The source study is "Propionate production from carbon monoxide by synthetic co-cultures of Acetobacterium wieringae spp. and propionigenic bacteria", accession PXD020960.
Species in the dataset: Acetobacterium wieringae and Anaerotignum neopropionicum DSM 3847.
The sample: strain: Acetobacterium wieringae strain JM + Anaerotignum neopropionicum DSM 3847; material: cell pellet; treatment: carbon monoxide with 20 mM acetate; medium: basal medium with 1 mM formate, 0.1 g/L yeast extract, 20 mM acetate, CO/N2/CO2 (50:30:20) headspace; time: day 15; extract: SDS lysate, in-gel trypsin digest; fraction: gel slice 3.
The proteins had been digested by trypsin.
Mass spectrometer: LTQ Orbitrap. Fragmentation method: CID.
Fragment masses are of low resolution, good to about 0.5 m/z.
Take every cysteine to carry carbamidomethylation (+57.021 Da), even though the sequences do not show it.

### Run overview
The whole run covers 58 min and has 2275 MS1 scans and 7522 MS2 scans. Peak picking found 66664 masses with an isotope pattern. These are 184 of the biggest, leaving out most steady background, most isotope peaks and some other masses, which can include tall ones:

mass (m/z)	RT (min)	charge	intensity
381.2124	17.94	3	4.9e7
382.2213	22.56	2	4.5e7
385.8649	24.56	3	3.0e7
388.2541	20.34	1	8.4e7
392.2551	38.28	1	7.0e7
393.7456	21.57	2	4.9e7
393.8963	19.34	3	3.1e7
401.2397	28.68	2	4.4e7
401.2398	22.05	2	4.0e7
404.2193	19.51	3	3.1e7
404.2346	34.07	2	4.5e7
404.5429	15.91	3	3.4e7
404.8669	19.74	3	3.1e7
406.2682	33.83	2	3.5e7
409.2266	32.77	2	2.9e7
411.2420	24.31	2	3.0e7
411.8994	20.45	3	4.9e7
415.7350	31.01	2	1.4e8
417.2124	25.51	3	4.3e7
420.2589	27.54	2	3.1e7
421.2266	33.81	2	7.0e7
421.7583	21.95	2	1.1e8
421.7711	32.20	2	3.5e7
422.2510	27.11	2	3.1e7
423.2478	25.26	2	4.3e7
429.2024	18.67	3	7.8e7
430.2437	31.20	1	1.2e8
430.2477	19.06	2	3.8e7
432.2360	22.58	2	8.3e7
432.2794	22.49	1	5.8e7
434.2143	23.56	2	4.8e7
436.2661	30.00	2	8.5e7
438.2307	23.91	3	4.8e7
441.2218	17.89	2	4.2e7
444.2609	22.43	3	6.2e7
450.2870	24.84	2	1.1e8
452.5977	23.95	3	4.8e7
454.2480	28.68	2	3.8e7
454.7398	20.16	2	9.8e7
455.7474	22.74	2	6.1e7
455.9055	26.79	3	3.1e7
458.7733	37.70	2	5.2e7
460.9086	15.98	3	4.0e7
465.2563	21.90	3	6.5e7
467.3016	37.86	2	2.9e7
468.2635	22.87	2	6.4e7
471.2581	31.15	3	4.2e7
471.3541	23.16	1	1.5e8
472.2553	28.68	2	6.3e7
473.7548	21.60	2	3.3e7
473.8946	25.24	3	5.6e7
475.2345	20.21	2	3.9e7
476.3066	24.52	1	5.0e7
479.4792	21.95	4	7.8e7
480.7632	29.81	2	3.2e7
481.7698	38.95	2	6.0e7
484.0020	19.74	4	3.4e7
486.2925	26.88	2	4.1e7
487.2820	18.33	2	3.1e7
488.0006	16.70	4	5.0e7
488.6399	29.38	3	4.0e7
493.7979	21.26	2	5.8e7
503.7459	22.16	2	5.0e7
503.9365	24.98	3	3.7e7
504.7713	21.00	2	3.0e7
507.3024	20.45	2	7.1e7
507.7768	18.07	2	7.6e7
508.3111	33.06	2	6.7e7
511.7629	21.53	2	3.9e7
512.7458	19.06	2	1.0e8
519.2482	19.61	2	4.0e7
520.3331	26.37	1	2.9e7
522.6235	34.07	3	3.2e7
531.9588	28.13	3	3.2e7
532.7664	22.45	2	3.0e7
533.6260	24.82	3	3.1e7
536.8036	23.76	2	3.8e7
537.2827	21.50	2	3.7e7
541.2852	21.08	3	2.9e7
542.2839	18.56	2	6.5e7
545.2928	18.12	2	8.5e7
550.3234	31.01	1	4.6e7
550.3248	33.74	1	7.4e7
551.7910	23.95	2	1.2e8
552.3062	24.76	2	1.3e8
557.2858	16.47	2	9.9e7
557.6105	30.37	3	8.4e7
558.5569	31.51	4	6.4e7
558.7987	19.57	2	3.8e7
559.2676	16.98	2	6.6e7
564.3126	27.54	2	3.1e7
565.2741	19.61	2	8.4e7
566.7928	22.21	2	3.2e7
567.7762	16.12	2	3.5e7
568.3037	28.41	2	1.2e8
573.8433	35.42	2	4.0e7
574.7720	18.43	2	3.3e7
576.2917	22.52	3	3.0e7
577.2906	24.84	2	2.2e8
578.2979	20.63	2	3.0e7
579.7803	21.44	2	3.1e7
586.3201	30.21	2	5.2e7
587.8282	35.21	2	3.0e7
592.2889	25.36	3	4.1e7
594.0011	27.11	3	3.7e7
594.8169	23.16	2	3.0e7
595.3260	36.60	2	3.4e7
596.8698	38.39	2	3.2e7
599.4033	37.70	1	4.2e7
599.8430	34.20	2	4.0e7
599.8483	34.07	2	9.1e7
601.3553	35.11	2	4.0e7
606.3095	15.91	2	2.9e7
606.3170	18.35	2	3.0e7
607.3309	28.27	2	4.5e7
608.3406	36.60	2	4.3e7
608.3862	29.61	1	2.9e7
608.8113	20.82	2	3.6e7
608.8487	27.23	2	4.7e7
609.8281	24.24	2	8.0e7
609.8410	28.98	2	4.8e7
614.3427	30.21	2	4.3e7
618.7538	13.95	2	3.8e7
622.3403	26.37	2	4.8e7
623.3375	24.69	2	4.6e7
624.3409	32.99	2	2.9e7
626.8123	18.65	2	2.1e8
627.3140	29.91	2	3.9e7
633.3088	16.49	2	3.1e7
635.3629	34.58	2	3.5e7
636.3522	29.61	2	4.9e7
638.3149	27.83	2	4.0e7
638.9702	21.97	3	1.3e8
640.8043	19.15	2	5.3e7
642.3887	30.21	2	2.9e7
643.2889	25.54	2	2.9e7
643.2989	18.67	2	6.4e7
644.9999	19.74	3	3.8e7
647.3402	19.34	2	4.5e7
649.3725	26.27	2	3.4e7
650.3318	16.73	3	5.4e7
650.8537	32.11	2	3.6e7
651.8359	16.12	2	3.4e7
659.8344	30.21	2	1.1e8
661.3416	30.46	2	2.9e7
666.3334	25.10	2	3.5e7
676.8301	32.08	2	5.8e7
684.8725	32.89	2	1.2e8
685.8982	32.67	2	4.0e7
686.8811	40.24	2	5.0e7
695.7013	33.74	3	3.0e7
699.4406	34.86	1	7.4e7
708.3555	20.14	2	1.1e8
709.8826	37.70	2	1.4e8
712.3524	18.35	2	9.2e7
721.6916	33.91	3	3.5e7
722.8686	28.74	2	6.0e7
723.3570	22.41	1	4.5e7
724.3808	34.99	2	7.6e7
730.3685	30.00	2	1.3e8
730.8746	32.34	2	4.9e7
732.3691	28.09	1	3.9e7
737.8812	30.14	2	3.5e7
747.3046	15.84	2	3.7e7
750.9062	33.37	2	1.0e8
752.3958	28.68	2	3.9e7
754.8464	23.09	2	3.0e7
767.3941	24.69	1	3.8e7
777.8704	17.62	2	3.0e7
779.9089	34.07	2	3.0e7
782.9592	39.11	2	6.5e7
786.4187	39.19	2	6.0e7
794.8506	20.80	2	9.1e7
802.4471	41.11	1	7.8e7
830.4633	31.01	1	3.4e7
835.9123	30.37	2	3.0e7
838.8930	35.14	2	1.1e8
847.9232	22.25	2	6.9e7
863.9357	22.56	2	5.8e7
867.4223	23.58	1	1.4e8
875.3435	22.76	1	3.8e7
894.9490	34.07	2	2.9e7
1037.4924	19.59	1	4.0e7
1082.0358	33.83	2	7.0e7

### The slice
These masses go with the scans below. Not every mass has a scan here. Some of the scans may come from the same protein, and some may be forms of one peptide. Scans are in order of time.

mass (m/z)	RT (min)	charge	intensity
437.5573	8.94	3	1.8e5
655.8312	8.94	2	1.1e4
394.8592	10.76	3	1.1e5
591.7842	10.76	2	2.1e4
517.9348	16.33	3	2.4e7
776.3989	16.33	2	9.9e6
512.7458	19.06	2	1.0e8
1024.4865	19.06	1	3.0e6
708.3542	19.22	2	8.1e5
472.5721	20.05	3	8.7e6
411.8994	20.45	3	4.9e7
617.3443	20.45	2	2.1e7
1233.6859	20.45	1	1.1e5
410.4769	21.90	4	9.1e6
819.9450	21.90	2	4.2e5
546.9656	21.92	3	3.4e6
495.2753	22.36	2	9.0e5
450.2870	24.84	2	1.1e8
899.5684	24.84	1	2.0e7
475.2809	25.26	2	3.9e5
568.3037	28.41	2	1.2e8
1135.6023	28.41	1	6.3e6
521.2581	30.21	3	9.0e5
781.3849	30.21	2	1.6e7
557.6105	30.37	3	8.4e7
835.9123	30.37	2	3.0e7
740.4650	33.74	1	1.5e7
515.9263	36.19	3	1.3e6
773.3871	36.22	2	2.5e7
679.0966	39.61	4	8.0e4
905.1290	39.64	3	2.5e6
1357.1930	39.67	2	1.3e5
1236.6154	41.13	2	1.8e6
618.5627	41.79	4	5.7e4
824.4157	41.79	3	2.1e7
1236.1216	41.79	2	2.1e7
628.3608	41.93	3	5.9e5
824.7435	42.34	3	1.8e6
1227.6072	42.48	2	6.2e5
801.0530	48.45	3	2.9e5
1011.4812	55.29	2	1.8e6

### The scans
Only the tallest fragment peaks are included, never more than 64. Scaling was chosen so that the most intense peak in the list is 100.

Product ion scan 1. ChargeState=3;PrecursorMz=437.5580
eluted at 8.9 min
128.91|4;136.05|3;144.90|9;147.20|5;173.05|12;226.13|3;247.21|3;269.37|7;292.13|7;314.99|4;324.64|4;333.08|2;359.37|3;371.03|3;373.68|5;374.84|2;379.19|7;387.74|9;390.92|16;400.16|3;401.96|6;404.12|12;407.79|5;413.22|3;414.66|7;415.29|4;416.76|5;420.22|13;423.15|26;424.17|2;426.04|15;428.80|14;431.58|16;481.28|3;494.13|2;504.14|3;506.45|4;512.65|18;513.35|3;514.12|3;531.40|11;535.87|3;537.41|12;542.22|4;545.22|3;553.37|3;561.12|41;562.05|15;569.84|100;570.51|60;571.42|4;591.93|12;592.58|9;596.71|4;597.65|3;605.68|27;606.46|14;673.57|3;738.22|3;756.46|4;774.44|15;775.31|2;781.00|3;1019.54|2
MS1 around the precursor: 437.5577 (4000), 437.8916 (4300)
Ion assignments:
  136.05 imm(Y)
  147.20 y1
  173.05 b2
  387.74 b7²⁺
  390.92 y6²⁺
  404.12 y10³⁺
  420.22 y3-H2O
  512.65 y8²⁺
  513.35 b5-H2O
  531.40 b5
  537.41 y4
  561.12 y9-H2O²⁺
  569.84 y9²⁺
  605.68 y10²⁺
  774.44 b7
  775.31 b7 M+1
Call: TADKDNEVYKK
ID confidence: near certain
Not ruled out: none

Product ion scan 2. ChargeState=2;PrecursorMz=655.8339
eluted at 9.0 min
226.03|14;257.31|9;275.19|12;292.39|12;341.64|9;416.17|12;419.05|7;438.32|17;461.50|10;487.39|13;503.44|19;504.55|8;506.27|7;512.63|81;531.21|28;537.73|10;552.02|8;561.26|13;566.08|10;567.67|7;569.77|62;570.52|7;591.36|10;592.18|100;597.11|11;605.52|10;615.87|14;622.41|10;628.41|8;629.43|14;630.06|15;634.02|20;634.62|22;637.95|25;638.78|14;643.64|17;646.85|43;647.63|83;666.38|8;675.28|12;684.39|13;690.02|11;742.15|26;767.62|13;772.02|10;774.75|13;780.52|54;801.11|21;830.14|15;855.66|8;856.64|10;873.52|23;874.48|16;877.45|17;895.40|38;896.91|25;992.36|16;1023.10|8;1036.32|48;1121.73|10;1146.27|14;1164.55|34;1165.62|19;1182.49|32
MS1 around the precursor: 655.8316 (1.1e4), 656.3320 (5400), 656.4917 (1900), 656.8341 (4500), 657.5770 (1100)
The same neutral mass as scan 1, in a different charge state and at about the same time. The peaks in common include scan 1's b5, y8²⁺, y9²⁺ and y10²⁺.
Ion assignments:
  275.19 y2
  416.17 b4
  438.32 y3
  512.63 y8²⁺
  531.21 b5
  569.77 y9²⁺
  605.52 y10²⁺
  646.85 prec-H2O²⁺
  647.63 prec-NH3²⁺
  666.38 y5
  780.52 y6
  873.52 b8
  874.48 b8 M+1
  877.45 y7-H2O
  895.40 y7
  1036.32 b9
  1164.55 b10
  1165.62 b10 M+1
Call: TADKDNEVYKK
ID confidence: near certain
Not ruled out: none

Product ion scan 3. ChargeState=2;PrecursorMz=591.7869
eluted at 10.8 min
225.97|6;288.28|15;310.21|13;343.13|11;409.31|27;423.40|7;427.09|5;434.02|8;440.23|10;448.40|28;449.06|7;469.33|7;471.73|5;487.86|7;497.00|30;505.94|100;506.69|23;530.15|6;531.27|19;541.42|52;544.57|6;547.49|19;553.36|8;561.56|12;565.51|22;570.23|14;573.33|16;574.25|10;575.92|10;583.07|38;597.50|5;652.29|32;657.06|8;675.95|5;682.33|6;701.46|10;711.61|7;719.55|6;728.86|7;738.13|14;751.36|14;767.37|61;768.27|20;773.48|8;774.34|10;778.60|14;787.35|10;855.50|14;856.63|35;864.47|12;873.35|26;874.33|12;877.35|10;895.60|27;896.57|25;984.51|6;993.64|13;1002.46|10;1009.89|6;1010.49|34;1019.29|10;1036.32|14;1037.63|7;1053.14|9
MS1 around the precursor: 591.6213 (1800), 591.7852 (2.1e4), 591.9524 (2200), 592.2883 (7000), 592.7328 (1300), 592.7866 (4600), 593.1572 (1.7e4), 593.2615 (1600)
Against scan 1, this peptide measures about 128.09 Da lighter. Recurring here: that scan's b5 and b7. Moved by the same mass, divided by the ion's charge: that scan's y4 to 409.31 (y3 here), y8²⁺ to 448.40 (y7²⁺ here), y9²⁺ to 505.94 (y8²⁺ here), y10²⁺ to 541.42 (y9²⁺ here).
Ion assignments:
  288.28 b3
  310.21 y2
  409.31 y3
  448.40 y7²⁺
  505.94 y8²⁺
  531.27 b5
  541.42 y9²⁺
  583.07 prec-H2O²⁺
  652.29 y5
  767.37 y6
  768.27 y6 M+1
  774.34 b7
  855.50 b8-H2O
  873.35 b8
  874.33 b8 M+1
  895.60 y7
  1010.49 y8
  1036.32 b9
Call: TADKDNEVYK
ID confidence: near certain
Not ruled out: none

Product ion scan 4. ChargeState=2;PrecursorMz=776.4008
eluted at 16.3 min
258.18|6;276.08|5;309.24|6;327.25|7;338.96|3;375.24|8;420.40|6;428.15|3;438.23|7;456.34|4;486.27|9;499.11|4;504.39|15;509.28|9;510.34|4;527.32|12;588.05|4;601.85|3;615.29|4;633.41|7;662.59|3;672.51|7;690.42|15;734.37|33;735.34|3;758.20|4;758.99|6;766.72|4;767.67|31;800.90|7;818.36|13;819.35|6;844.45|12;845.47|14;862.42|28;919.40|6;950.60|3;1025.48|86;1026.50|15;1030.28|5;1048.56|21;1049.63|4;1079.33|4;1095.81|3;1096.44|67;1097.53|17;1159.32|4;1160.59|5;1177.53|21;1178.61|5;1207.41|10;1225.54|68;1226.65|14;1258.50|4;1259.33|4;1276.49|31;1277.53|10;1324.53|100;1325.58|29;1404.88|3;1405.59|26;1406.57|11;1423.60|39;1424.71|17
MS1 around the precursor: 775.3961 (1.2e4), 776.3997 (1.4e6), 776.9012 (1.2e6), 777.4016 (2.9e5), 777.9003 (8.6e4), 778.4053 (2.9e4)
Ion assignments:
  258.18 y2-H2O
  276.08 y2
  309.24 b3-H2O
  327.25 b3
  375.24 y3
  428.15 a4
  438.23 b4-H2O
  456.34 b4
  486.27 y4-H2O
  504.39 y4
  509.28 b5-H2O
  527.32 b5
  615.29 y5-H2O
  633.41 y5
  672.51 b6-H2O
  690.42 b6
  734.37 y6
  735.34 y6 M+1
  767.67 prec-H2O²⁺
  818.36 b7
  819.35 b7 M+1
  844.45 y7-H2O
  845.47 y7-NH3
  862.42 y7
  919.40 b8
  1025.48 y8
  1026.50 y8 M+1
  1048.56 b9
  1049.63 b9 M+1
  1079.33 y9-NH3
  1096.44 y9
  1097.53 y9 M+1
  1160.59 b10-NH3
  1177.53 b10
  1178.61 b10 M+1
  1207.41 y10-H2O
  1225.54 y10
  1226.65 y10 M+1
  1258.50 b11-H2O
  1276.49 b11
  1277.53 b11 M+1
  1324.53 y11
  1325.58 y11 M+1
  1405.59 b12
  1406.57 b12 M+1
  1423.60 y12
  1424.71 y12 M+1
Call: KVVEAYQTEEVEK
ID confidence: near certain
Not ruled out: none

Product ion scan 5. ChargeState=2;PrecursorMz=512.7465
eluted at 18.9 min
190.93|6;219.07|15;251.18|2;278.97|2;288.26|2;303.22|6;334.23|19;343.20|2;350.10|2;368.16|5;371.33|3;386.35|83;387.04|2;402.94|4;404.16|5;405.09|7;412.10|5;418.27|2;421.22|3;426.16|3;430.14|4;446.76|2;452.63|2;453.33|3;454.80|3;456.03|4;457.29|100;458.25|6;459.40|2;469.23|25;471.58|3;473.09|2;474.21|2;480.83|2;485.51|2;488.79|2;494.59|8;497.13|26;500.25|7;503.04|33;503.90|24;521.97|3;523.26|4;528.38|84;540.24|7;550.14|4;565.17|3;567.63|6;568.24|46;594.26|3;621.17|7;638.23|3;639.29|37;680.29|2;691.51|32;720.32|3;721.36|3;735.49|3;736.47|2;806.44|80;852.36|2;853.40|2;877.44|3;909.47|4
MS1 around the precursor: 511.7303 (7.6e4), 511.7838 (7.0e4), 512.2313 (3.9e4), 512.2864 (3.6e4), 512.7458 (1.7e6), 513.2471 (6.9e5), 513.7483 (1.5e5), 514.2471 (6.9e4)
Ion assignments:
  219.07 b2
  334.23 b3
  386.35 y3
  457.29 y4
  458.25 y4 M+1
  469.23 a4
  497.13 b4
  528.38 y5
  568.24 b5
  639.29 b6
  691.51 y6
  806.44 y7
  877.44 y8
Call: FADYAAPNR
ID confidence: near certain
Not ruled out: none

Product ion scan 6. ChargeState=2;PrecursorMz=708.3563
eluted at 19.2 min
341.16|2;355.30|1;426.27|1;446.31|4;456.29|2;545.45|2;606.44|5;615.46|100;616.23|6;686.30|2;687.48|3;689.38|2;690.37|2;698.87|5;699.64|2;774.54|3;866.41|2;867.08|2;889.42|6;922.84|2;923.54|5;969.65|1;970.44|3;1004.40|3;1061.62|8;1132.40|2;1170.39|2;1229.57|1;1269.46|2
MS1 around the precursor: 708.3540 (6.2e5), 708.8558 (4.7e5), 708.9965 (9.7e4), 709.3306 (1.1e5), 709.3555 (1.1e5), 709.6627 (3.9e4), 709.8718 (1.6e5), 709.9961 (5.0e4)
Ion assignments:
  446.31 y4
  606.44 y13-H2O²⁺
  615.46 y13²⁺
  687.48 y7
  774.54 y8
  889.42 y9
  970.44 b11
  1004.40 y10
  1061.62 y11
  1132.40 y12
  1170.39 b13
  1269.46 b14
Call: DAPAGDDSAAVTVVK
ID confidence: near certain
Not ruled out: none

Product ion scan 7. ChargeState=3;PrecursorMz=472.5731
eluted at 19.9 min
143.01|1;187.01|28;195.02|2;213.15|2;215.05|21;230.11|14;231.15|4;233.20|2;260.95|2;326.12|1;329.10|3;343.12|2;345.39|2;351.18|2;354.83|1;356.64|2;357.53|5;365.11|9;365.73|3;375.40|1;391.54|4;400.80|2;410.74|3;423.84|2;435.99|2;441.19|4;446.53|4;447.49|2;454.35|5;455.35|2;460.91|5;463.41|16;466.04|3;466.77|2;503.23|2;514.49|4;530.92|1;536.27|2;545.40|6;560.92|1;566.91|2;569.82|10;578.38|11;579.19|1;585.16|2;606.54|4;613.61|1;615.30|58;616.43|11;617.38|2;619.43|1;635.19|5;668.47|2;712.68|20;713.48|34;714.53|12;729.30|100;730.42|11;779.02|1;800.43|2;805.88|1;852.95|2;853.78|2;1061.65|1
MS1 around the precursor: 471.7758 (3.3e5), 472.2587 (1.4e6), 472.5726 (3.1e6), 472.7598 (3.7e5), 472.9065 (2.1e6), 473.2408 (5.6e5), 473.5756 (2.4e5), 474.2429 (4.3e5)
Ion assignments:
  187.01 b2
  345.39 y3
  365.11 b8²⁺
  466.77 prec-H2O³⁺
  545.40 y5
  566.91 y12²⁺
  615.30 y13²⁺
  616.43 y6
  617.38 y6 M+1
  729.30 b8
  730.42 b8 M+1
Call: DAPAGDDSAAVTVVK
ID confidence: near certain
Not ruled out: none

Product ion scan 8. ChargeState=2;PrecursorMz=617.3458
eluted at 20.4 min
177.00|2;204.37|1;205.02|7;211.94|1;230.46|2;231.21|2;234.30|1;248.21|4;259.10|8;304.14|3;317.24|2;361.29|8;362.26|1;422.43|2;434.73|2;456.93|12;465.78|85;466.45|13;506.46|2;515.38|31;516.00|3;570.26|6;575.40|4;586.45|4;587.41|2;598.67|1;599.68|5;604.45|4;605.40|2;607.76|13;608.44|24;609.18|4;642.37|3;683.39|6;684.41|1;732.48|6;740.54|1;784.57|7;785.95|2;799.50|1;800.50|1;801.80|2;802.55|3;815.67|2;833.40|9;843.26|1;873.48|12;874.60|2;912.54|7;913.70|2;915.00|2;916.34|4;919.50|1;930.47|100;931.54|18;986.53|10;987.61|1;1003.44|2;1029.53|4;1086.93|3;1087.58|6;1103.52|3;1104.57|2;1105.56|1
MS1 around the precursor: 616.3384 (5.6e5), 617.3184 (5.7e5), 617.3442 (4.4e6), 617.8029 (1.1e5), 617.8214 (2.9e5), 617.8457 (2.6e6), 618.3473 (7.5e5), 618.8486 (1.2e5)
Ion assignments:
  205.02 b2
  248.21 y2
  304.14 b3
  361.29 y3
  362.26 y3 M+1
  456.93 y8-H2O²⁺
  465.78 y8²⁺
  515.38 y9²⁺
  586.45 y5-H2O
  587.41 y5-H2O M+1
  604.45 y5
  605.40 y5 M+1
  608.44 prec-H2O²⁺
  732.48 y6
  833.40 y7
  873.48 b8
  874.60 b8 M+1
  912.54 y8-H2O
  913.70 y8-H2O M+1
  930.47 y8
  931.54 y8 M+1
  986.53 b9
  987.61 b9 M+1
  1029.53 y9
  1087.58 b10
Call: GFVPTKQDITK
ID confidence: near certain
Not ruled out: none

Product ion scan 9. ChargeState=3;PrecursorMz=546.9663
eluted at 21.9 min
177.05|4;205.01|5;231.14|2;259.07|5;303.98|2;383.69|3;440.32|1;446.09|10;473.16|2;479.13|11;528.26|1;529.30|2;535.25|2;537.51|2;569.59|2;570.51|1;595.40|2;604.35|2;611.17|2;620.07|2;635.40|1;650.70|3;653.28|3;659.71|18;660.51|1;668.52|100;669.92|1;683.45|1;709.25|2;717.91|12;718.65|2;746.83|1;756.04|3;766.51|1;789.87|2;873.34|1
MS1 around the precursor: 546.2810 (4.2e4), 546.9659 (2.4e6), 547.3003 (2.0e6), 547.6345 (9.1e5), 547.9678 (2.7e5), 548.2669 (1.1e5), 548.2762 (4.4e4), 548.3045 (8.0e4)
Against scan 8, the neutral mass is about 405.20 Da heavier. The peaks in common include that scan's b2. Shifted by that mass, divided by the ion's charge: scan 8's y2 to 653.28 (y5 here), y8²⁺ to 668.52 (y11²⁺ here), y9²⁺ to 717.91 (y12²⁺ here).
Ion assignments:
  177.05 a2
  205.01 b2
  383.69 y6²⁺
  446.09 y11³⁺
  479.13 y12³⁺
  569.59 y9²⁺
  653.28 y5
  659.71 y11-H2O²⁺ or y11-NH3²⁺
  668.52 y11²⁺
  717.91 y12²⁺
Call: GFVPTKQDITKYNK
ID confidence: near certain
Not ruled out: none

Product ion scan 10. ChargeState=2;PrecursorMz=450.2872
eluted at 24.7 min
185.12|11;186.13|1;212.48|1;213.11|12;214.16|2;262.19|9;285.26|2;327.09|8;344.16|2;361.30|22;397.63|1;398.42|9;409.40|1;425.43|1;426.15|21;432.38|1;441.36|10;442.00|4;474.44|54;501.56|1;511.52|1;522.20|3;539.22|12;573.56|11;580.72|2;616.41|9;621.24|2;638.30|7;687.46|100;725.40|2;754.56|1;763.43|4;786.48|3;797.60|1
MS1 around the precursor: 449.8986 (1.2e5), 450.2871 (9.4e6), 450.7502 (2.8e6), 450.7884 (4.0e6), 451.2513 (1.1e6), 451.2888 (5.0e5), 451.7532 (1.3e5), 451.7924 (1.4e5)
Ion assignments:
  185.12 a2
  213.11 b2
  262.19 y2
  327.09 b3
  361.30 y3
  426.15 b4
  441.36 prec-H2O²⁺
  474.44 y4
  522.20 b5-NH3
  539.22 b5
  573.56 y5
  638.30 b6
  687.46 y6
  786.48 y7
Call: LVNVIVSR
ID confidence: near certain
Not ruled out: none

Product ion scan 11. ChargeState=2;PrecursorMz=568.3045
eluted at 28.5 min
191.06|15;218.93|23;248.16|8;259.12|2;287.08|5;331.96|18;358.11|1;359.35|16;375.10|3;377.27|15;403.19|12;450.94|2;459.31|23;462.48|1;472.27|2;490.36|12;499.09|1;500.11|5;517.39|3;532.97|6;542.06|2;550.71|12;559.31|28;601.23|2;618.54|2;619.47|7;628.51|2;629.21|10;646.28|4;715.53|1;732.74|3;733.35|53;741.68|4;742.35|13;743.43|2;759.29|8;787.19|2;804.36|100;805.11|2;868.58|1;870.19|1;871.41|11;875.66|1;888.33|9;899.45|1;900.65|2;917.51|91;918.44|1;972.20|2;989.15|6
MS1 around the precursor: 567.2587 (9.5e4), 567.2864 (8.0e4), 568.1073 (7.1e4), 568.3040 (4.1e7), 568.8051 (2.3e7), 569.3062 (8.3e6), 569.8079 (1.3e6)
Ion assignments:
  191.06 a2
  218.93 b2
  248.16 y2
  331.96 b3
  375.10 a4
  377.27 y3
  403.19 b4
  459.31 y8²⁺
  490.36 y4
  500.11 b5-NH3
  517.39 b5
  532.97 y9²⁺
  559.31 prec-H2O²⁺
  619.47 y5
  629.21 b6-NH3
  646.28 b6
  733.35 y6
  742.35 b7-NH3
  743.43 b7-NH3 M+1
  759.29 b7
  804.36 y7
  871.41 b8-NH3
  888.33 b8
  917.51 y8
  918.44 y8 M+1
Call: AFLANEIETK
ID confidence: near certain
Not ruled out: none

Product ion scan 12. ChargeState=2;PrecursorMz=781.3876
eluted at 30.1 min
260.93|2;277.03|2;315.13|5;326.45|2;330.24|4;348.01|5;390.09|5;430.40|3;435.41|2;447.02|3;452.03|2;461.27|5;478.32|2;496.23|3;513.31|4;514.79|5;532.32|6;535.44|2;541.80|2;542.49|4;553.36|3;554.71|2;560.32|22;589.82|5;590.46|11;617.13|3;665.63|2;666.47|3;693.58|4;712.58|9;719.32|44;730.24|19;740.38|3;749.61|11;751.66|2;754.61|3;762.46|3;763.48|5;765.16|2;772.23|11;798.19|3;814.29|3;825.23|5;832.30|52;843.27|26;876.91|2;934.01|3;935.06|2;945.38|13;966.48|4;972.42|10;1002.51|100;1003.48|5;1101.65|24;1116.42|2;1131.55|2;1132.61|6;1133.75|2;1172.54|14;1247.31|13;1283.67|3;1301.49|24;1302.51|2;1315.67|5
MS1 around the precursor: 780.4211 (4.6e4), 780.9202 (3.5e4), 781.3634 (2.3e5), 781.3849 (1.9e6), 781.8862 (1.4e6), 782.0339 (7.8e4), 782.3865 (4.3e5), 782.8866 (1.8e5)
Ion assignments:
  260.93 b2
  315.13 y3
  390.09 b3
  461.27 b4
  532.32 a5
  560.32 b5
  590.46 y5
  617.13 b6
  719.32 y6
  730.24 b7
  772.23 prec-H2O²⁺
  814.29 y7-H2O
  825.23 b8-H2O
  832.30 y7
  843.27 b8
  945.38 y8
  972.42 b9
  1002.51 y9
  1003.48 y9 M+1
  1101.65 y10
  1132.61 b10
  1133.75 b10 M+1
  1172.54 y11
  1247.31 b11
  1283.67 y12-H2O
  1301.49 y12
  1302.51 y12 M+1
Call: LM[Oxidation]EAVGLIECDPAK
ID confidence: near certain
Not ruled out: none

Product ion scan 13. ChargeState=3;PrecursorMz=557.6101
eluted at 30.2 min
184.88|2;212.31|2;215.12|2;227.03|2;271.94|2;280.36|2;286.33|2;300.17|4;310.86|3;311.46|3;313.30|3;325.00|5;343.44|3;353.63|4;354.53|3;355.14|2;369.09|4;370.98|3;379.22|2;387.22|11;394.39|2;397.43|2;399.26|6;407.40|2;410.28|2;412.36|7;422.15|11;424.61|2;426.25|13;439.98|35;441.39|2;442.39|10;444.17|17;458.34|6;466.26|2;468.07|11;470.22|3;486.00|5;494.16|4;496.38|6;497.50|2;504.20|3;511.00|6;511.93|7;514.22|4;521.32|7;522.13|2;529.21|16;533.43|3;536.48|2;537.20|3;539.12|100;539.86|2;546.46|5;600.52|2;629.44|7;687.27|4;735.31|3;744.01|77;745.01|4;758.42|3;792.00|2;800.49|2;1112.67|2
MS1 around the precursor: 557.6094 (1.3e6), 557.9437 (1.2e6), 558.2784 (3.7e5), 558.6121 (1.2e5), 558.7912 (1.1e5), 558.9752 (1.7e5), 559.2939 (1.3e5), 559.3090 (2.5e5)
Ion assignments:
  412.36 y3
  521.32 b10²⁺
  536.48 y9²⁺
  629.44 y11²⁺
  744.01 y13²⁺
  800.49 y14²⁺
  1112.67 b11
Call: ALNDGEVDLNAFQHK
ID confidence: near certain
Not ruled out: none

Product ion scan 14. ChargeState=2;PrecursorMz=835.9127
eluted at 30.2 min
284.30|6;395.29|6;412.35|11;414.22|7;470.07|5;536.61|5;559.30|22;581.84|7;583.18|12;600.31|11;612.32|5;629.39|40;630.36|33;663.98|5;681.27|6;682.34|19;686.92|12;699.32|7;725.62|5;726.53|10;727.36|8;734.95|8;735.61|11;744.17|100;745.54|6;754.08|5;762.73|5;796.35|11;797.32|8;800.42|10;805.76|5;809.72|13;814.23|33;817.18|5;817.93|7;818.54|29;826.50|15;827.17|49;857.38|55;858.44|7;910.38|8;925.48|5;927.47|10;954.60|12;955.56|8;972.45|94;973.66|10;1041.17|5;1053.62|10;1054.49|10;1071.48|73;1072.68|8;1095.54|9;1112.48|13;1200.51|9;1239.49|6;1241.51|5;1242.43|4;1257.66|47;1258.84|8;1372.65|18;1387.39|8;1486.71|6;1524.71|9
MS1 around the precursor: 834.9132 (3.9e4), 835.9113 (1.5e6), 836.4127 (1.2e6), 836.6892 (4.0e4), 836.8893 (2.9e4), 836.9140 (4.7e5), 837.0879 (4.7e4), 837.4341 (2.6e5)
The same neutral mass as scan 13, at another charge and at about the same time. The peaks in common include that scan's b11, y3, y9²⁺, y11²⁺ and y14²⁺.
Ion assignments:
  284.30 y2
  395.29 y3-NH3
  412.35 y3
  414.22 b4
  536.61 y9²⁺
  559.30 y4
  583.18 b6-NH3
  600.31 b6
  612.32 y5-H2O
  629.39 y11²⁺
  681.27 b7-H2O
  682.34 b7-NH3
  686.92 y12²⁺
  699.32 b7
  734.95 y13-H2O²⁺
  744.17 y6 or y13²⁺
  796.35 b8-H2O
  800.42 y14²⁺
  814.23 b8
  827.17 prec-H2O²⁺
  857.38 y7
  858.44 y7 M+1
  910.38 b9-NH3
  927.47 b9
  954.60 y8-H2O
  955.56 y8-H2O M+1
  972.45 y8
  1053.62 y9-H2O
  1071.48 y9
  1095.54 b11-NH3
  1112.48 b11
  1200.51 y10
  1239.49 y11-H2O
  1241.51 b12-H2O
  1257.66 y11
  1258.84 y11 M+1
  1372.65 y12
  1387.39 b13
  1486.71 y13
  1524.71 b14
Call: ALNDGEVDLNAFQHK
ID confidence: near certain
Not ruled out: none

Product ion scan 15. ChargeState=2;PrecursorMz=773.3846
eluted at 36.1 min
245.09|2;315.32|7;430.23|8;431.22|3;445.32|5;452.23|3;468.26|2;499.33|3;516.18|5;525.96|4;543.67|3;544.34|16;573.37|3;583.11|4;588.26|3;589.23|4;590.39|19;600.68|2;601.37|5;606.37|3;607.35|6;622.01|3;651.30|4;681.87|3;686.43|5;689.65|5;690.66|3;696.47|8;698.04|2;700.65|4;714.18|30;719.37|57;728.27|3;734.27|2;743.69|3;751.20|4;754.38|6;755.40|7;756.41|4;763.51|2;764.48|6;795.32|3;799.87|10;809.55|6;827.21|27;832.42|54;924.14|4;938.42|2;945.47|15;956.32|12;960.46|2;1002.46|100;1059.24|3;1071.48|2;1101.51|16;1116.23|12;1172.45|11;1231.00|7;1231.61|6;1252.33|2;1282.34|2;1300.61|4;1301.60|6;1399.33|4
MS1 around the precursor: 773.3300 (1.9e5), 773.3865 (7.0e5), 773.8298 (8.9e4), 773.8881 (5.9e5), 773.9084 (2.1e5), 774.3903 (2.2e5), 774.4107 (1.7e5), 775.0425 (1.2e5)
Compared with scan 12, the neutral mass is about 16.01 Da lighter. Shared peaks include scan 12's y5, y6, y7, y8, y9, y10, y11 and y12. Moved by the same mass: that scan's b2 to 245.09, b4 to 445.32, b5 to 544.34, b6 to 601.37, b7 to 714.18.
Ion assignments:
  245.09 b2
  315.32 y3
  430.23 y4
  431.22 y4 M+1
  445.32 b4
  516.18 a5
  544.34 b5
  590.39 y5
  601.37 b6
  651.30 y12²⁺
  696.47 b7-H2O
  714.18 b7
  719.37 y6
  764.48 prec-H2O²⁺
  809.55 b8-H2O
  827.21 b8
  832.42 y7
  938.42 b9-H2O
  945.47 y8
  956.32 b9
  1002.46 y9
  1101.51 y10
  1116.23 b10
  1172.45 y11
  1231.61 b11
  1300.61 a12
  1301.60 y12
Call: LMEAVGLIECDPAK
ID confidence: near certain
Not ruled out: none

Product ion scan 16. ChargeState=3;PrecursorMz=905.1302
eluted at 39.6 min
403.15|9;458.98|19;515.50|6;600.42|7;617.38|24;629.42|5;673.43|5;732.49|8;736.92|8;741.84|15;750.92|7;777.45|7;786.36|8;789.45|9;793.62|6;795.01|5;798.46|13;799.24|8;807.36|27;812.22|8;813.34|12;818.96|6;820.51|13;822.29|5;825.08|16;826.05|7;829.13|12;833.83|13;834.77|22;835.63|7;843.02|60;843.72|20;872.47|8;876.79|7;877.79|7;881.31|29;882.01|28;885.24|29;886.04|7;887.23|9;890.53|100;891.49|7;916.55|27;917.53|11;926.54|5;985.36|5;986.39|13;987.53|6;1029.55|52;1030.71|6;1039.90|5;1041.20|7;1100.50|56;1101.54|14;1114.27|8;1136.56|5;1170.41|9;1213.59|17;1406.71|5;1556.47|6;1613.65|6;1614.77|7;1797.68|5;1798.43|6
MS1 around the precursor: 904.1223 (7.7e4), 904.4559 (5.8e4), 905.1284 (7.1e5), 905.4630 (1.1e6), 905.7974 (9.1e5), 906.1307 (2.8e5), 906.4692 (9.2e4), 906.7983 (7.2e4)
Ion assignments:
  403.15 y4
  458.98 y9²⁺
  515.50 y10²⁺
  600.42 y6-NH3
  617.38 y6
  629.42 b6
  732.49 y7
  741.84 b14-H2O²⁺
  750.92 b14²⁺
  798.46 b15-H2O²⁺
  807.36 b15²⁺
  833.83 b16-H2O²⁺
  843.02 b16²⁺
  890.53 b17-H2O²⁺
  916.55 y9
  917.53 y9 M+1
  986.39 b9
  987.53 b9 M+1
  1029.55 y10
  1030.71 y10 M+1
  1100.50 y11
  1101.54 y11 M+1
  1213.59 y12
  1613.65 b15
  1614.77 b15 M+1
Call: NKISSVEDIQDGDVIAIPSDLTNGGR
ID confidence: very likely
Not ruled out: none

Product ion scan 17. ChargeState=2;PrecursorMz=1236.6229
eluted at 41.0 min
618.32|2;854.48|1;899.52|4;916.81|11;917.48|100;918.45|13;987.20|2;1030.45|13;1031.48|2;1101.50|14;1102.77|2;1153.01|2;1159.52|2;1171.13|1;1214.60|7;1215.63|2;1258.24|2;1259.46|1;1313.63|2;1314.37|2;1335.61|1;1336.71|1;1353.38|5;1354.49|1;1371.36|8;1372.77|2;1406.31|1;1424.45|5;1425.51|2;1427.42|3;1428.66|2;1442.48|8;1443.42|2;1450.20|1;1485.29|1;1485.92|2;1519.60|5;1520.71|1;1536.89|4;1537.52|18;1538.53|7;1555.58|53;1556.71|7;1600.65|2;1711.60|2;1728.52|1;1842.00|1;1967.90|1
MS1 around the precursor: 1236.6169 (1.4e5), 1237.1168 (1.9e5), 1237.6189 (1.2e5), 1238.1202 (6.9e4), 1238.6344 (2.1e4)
Ion assignments:
  618.32 y6
  899.52 y9-H2O
  917.48 y9
  918.45 y9 M+1
  1030.45 y10
  1031.48 y10 M+1
  1101.50 y11
  1159.52 b11
  1214.60 y12
  1215.63 y12 M+1
  1424.45 b14-H2O
  1442.48 b14
  1443.42 b14 M+1
  1485.92 y15
  1537.52 b15-H2O
  1538.53 b15-H2O M+1
  1555.58 b15
  1556.71 b15 M+1
  1600.65 y16
  1967.90 b19
Call: ISSVEDIQDGDVIAIPSDLTN[Deamidated]GGR
ID confidence: very likely
Not ruled out: none

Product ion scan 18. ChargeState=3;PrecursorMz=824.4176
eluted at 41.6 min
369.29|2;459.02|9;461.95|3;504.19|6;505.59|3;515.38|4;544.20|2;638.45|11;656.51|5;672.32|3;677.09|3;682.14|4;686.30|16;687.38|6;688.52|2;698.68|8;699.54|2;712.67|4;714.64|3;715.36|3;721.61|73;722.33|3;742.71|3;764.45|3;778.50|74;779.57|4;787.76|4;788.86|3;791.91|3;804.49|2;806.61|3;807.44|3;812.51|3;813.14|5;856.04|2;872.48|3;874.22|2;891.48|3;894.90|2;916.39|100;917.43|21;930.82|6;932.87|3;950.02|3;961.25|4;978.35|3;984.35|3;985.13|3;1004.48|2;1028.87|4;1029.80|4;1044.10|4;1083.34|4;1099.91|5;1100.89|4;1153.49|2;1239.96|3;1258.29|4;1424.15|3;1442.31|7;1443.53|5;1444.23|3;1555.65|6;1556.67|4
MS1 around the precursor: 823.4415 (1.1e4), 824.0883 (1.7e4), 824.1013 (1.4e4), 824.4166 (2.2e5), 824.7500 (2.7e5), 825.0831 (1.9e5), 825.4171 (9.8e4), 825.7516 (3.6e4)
Against scan 16, this peptide measures about 242.14 Da lighter. Shared peaks include that scan's y9 and y9²⁺. Moved by the same mass, divided by the ion's charge: that scan's b15²⁺ to 686.30 (b13²⁺ here), b16²⁺ to 721.61 (b14²⁺ here).
Ion assignments:
  459.02 y9²⁺
  504.19 y5
  686.30 b13²⁺
  721.61 b14²⁺
  742.71 y15²⁺
  778.50 b15²⁺
  872.48 b8
  916.39 y9
  917.43 y9 M+1
  978.35 y19²⁺
  984.35 b19²⁺
  1555.65 b15
  1556.67 b15 M+1
Call: ISSVEDIQDGDVIAIPSDLTNGGR
ID confidence: very likely
Not ruled out: none

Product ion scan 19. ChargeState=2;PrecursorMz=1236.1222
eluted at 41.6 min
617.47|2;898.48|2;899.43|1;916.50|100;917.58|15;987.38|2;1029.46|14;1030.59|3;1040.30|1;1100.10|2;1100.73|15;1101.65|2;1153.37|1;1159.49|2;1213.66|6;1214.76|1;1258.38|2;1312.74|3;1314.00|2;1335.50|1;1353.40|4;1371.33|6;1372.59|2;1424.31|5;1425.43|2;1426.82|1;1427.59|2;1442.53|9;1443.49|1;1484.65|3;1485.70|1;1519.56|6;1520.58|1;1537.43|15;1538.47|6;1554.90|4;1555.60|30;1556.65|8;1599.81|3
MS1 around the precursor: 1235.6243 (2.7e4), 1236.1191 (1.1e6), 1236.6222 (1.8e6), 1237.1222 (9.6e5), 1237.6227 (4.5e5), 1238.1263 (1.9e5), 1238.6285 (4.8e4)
Relative to scan 17, the neutral mass is about 1.00 Da lighter. Recurring here: that scan's b11, b14 and b15.
Ion assignments:
  617.47 y6
  916.50 y9
  917.58 y9 M+1
  987.38 b9
  1029.46 y10
  1030.59 y10 M+1
  1100.73 y11
  1101.65 y11 M+1
  1159.49 b11
  1213.66 y12
  1214.76 y12 M+1
  1312.74 y13
  1442.53 b14
  1443.49 b14 M+1
  1484.65 y15
  1485.70 y15 M+1
  1555.60 b15
  1556.65 b15 M+1
  1599.81 y16
Call: ISSVEDIQDGDVIAIPSDLTNGGR
ID confidence: very likely
Not ruled out: none

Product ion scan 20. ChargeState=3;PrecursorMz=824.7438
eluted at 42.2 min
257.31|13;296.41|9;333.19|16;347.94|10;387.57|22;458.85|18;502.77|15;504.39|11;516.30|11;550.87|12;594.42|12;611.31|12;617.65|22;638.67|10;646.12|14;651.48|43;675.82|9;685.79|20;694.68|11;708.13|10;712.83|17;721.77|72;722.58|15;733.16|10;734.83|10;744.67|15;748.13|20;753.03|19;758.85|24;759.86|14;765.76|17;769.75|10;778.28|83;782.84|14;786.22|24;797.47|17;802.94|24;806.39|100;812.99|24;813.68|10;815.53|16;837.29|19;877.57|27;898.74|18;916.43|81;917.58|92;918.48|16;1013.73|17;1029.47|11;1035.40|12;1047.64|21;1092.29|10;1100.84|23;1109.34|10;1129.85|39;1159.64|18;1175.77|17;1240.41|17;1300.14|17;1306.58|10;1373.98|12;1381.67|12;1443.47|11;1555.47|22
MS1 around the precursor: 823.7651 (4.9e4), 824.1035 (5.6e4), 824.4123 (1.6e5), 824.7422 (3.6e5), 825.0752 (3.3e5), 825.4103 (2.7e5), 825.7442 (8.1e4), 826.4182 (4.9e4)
Ion assignments:
  387.57 b4
  504.39 y5
  516.30 b5
  617.65 y6
  721.77 b14²⁺
  744.67 b7
  769.75 b15-H2O²⁺
  778.28 b15²⁺
  916.43 y9
  1029.47 y10
  1035.40 b20²⁺
  1092.29 b21²⁺
  1100.84 y11
  1159.64 b11
Call: ISSVEDIQDGDVIAIPSDLTNGGR selected as M+1
ID confidence: likely
Not ruled out: ISSVEDIQDGDVIAIPSDLTN[Deamidated]GGR - long shot
The 1 Da shift has two readings: isotope or deamidation.

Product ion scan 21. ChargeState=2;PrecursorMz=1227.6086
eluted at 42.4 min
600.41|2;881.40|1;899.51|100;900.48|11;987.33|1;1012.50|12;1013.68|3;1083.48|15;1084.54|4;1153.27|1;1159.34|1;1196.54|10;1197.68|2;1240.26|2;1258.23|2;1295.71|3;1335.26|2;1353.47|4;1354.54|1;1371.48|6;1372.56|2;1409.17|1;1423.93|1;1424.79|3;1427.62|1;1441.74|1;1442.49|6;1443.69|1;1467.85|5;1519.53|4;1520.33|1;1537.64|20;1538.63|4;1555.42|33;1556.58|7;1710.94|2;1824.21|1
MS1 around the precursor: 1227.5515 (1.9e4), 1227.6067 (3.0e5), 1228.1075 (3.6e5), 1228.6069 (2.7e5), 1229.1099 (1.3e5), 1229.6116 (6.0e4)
Ion assignments:
  899.51 y9
  900.48 y9 M+1
  1012.50 y10
  1013.68 y10 M+1
  1083.48 y11
  1084.54 y11 M+1
  1196.54 y12
  1197.68 y12 M+1
  1295.71 y13
  1353.47 b13-H2O
  1371.48 b13
  1372.56 b13 M+1
  1424.79 b14-H2O
  1442.49 b14
  1443.69 b14 M+1
  1467.85 y15
  1537.64 b15-H2O
  1555.42 b15
  1556.58 b15 M+1
Call: ISSVEDIQDGDVIAIPSDLTN[Ammonia-loss]GGR
ID confidence: long shot
Not ruled out: none

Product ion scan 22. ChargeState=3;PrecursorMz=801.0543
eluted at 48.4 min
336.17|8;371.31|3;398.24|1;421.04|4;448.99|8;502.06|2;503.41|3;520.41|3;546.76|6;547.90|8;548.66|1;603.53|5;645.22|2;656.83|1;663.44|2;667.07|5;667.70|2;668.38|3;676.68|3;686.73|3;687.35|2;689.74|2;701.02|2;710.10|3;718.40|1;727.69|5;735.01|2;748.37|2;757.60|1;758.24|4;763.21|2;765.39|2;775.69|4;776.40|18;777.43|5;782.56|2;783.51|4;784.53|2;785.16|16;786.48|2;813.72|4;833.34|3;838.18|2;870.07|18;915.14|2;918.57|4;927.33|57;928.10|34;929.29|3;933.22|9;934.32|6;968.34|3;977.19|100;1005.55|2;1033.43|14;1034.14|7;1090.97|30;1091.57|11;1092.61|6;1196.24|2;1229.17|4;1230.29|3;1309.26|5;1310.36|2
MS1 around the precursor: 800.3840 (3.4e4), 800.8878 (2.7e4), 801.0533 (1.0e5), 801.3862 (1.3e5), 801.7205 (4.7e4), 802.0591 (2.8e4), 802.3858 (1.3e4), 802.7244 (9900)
Ion assignments:
  336.17 b3
  448.99 b4
  546.76 y9²⁺
  547.90 b5
  603.53 y10²⁺
  676.68 y11²⁺
  758.24 b7-H2O
  785.16 y13²⁺
  833.34 b8
  870.07 y15²⁺
  927.33 y16²⁺
  977.19 y17²⁺
  1005.55 y8
  1033.43 y18²⁺
  1090.97 y19²⁺
Call: GYDIVDIGDTFISPISM[Oxidation]YHNK
ID confidence: near certain
Not ruled out: none

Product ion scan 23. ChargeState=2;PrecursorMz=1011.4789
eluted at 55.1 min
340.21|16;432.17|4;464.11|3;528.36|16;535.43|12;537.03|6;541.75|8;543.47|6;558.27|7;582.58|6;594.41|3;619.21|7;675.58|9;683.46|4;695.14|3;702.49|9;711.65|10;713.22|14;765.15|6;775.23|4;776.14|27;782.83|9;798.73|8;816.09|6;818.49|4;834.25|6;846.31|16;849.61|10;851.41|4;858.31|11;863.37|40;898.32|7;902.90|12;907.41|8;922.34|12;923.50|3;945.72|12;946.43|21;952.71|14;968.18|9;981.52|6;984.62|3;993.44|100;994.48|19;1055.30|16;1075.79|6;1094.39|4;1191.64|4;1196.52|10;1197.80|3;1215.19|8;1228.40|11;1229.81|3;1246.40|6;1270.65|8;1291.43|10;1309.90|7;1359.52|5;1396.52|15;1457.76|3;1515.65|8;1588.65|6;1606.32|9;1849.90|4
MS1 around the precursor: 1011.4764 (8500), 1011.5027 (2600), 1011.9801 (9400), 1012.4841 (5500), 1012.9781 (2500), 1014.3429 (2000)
Ion assignments:
  695.14 y6-H2O
  713.22 y6
  776.14 b7
  1196.52 b11
  1228.40 y11-H2O
  1246.40 y11
  1291.43 b12-H2O
  1359.52 y12
  1396.52 b13
  1588.65 b15-H2O
Call: GYDIVDIGDTFISPISM[Oxidation]Y
ID confidence: likely
Not ruled out: none

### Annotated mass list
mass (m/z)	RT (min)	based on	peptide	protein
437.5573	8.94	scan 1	TADKDNEVYKK	metQ
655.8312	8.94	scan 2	TADKDNEVYKK	metQ
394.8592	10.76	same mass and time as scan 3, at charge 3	TADKDNEVYK	metQ
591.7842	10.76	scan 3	TADKDNEVYK	metQ
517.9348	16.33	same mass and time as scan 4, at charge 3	KVVEAYQTEEVEK	metQ
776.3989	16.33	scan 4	KVVEAYQTEEVEK	metQ
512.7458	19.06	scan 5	FADYAAPNR	metQ
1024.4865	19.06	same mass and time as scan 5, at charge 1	FADYAAPNR	metQ
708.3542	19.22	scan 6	DAPAGDDSAAVTVVK	metQ
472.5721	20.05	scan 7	DAPAGDDSAAVTVVK	metQ
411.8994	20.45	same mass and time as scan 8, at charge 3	GFVPTKQDITK	metQ
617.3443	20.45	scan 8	GFVPTKQDITK	metQ
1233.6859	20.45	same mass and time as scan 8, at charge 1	GFVPTKQDITK	metQ
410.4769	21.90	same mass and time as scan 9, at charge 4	GFVPTKQDITKYNK	metQ
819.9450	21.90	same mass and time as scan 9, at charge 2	GFVPTKQDITKYNK	metQ
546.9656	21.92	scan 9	GFVPTKQDITKYNK	metQ
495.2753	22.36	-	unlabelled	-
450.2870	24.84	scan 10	LVNVIVSR	metQ
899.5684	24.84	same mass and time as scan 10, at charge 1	LVNVIVSR	metQ
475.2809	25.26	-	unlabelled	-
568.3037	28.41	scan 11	AFLANEIETK	metQ
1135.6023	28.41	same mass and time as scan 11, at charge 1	AFLANEIETK	metQ
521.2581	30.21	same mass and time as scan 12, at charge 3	LM[Oxidation]EAVGLIECDPAK	metQ
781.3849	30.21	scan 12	LM[Oxidation]EAVGLIECDPAK	metQ
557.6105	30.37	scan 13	ALNDGEVDLNAFQHK	metQ
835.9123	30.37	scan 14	ALNDGEVDLNAFQHK	metQ
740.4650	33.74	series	likely a PEG-type polymer or detergent, in a series 44.026 Da apart in neutral mass	-
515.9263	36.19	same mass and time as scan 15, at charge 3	LMEAVGLIECDPAK	metQ
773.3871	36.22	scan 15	LMEAVGLIECDPAK	metQ
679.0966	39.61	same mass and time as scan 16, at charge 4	NKISSVEDIQDGDVIAIPSDLTNGGR	metQ
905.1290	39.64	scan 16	NKISSVEDIQDGDVIAIPSDLTNGGR	metQ
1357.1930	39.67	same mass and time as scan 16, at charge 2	NKISSVEDIQDGDVIAIPSDLTNGGR	metQ
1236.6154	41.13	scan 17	ISSVEDIQDGDVIAIPSDLTN[Deamidated]GGR	metQ
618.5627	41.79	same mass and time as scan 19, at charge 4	ISSVEDIQDGDVIAIPSDLTNGGR	metQ
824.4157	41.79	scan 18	ISSVEDIQDGDVIAIPSDLTNGGR	metQ
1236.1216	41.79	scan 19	ISSVEDIQDGDVIAIPSDLTNGGR	metQ
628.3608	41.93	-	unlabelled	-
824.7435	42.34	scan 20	ISSVEDIQDGDVIAIPSDLTNGGR selected as M+1 (uncertain)	metQ
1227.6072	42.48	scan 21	ISSVEDIQDGDVIAIPSDLTN[Ammonia-loss]GGR (only a guess)	metQ, if the peptide is right
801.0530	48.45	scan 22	GYDIVDIGDTFISPISM[Oxidation]YHNK	metQ
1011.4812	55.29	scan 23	GYDIVDIGDTFISPISM[Oxidation]Y (uncertain)	metQ, if the peptide is right

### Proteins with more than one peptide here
- Scans 1, 2, 3, 4, 5, 6, 7, 8, 9, 10, 11, 12, 13, 14, 15, 16, 17, 18, 19, 20 and 22: 14 peptides of D-methionine-binding lipoprotein MetQ (metQ, A0A136WEB0, Anaerotignum neopropionicum). These scans cover residues 34-48, 78-158, 162-189 and 246-276 of its 292 residues. Scans 21 and 23 may belong here too.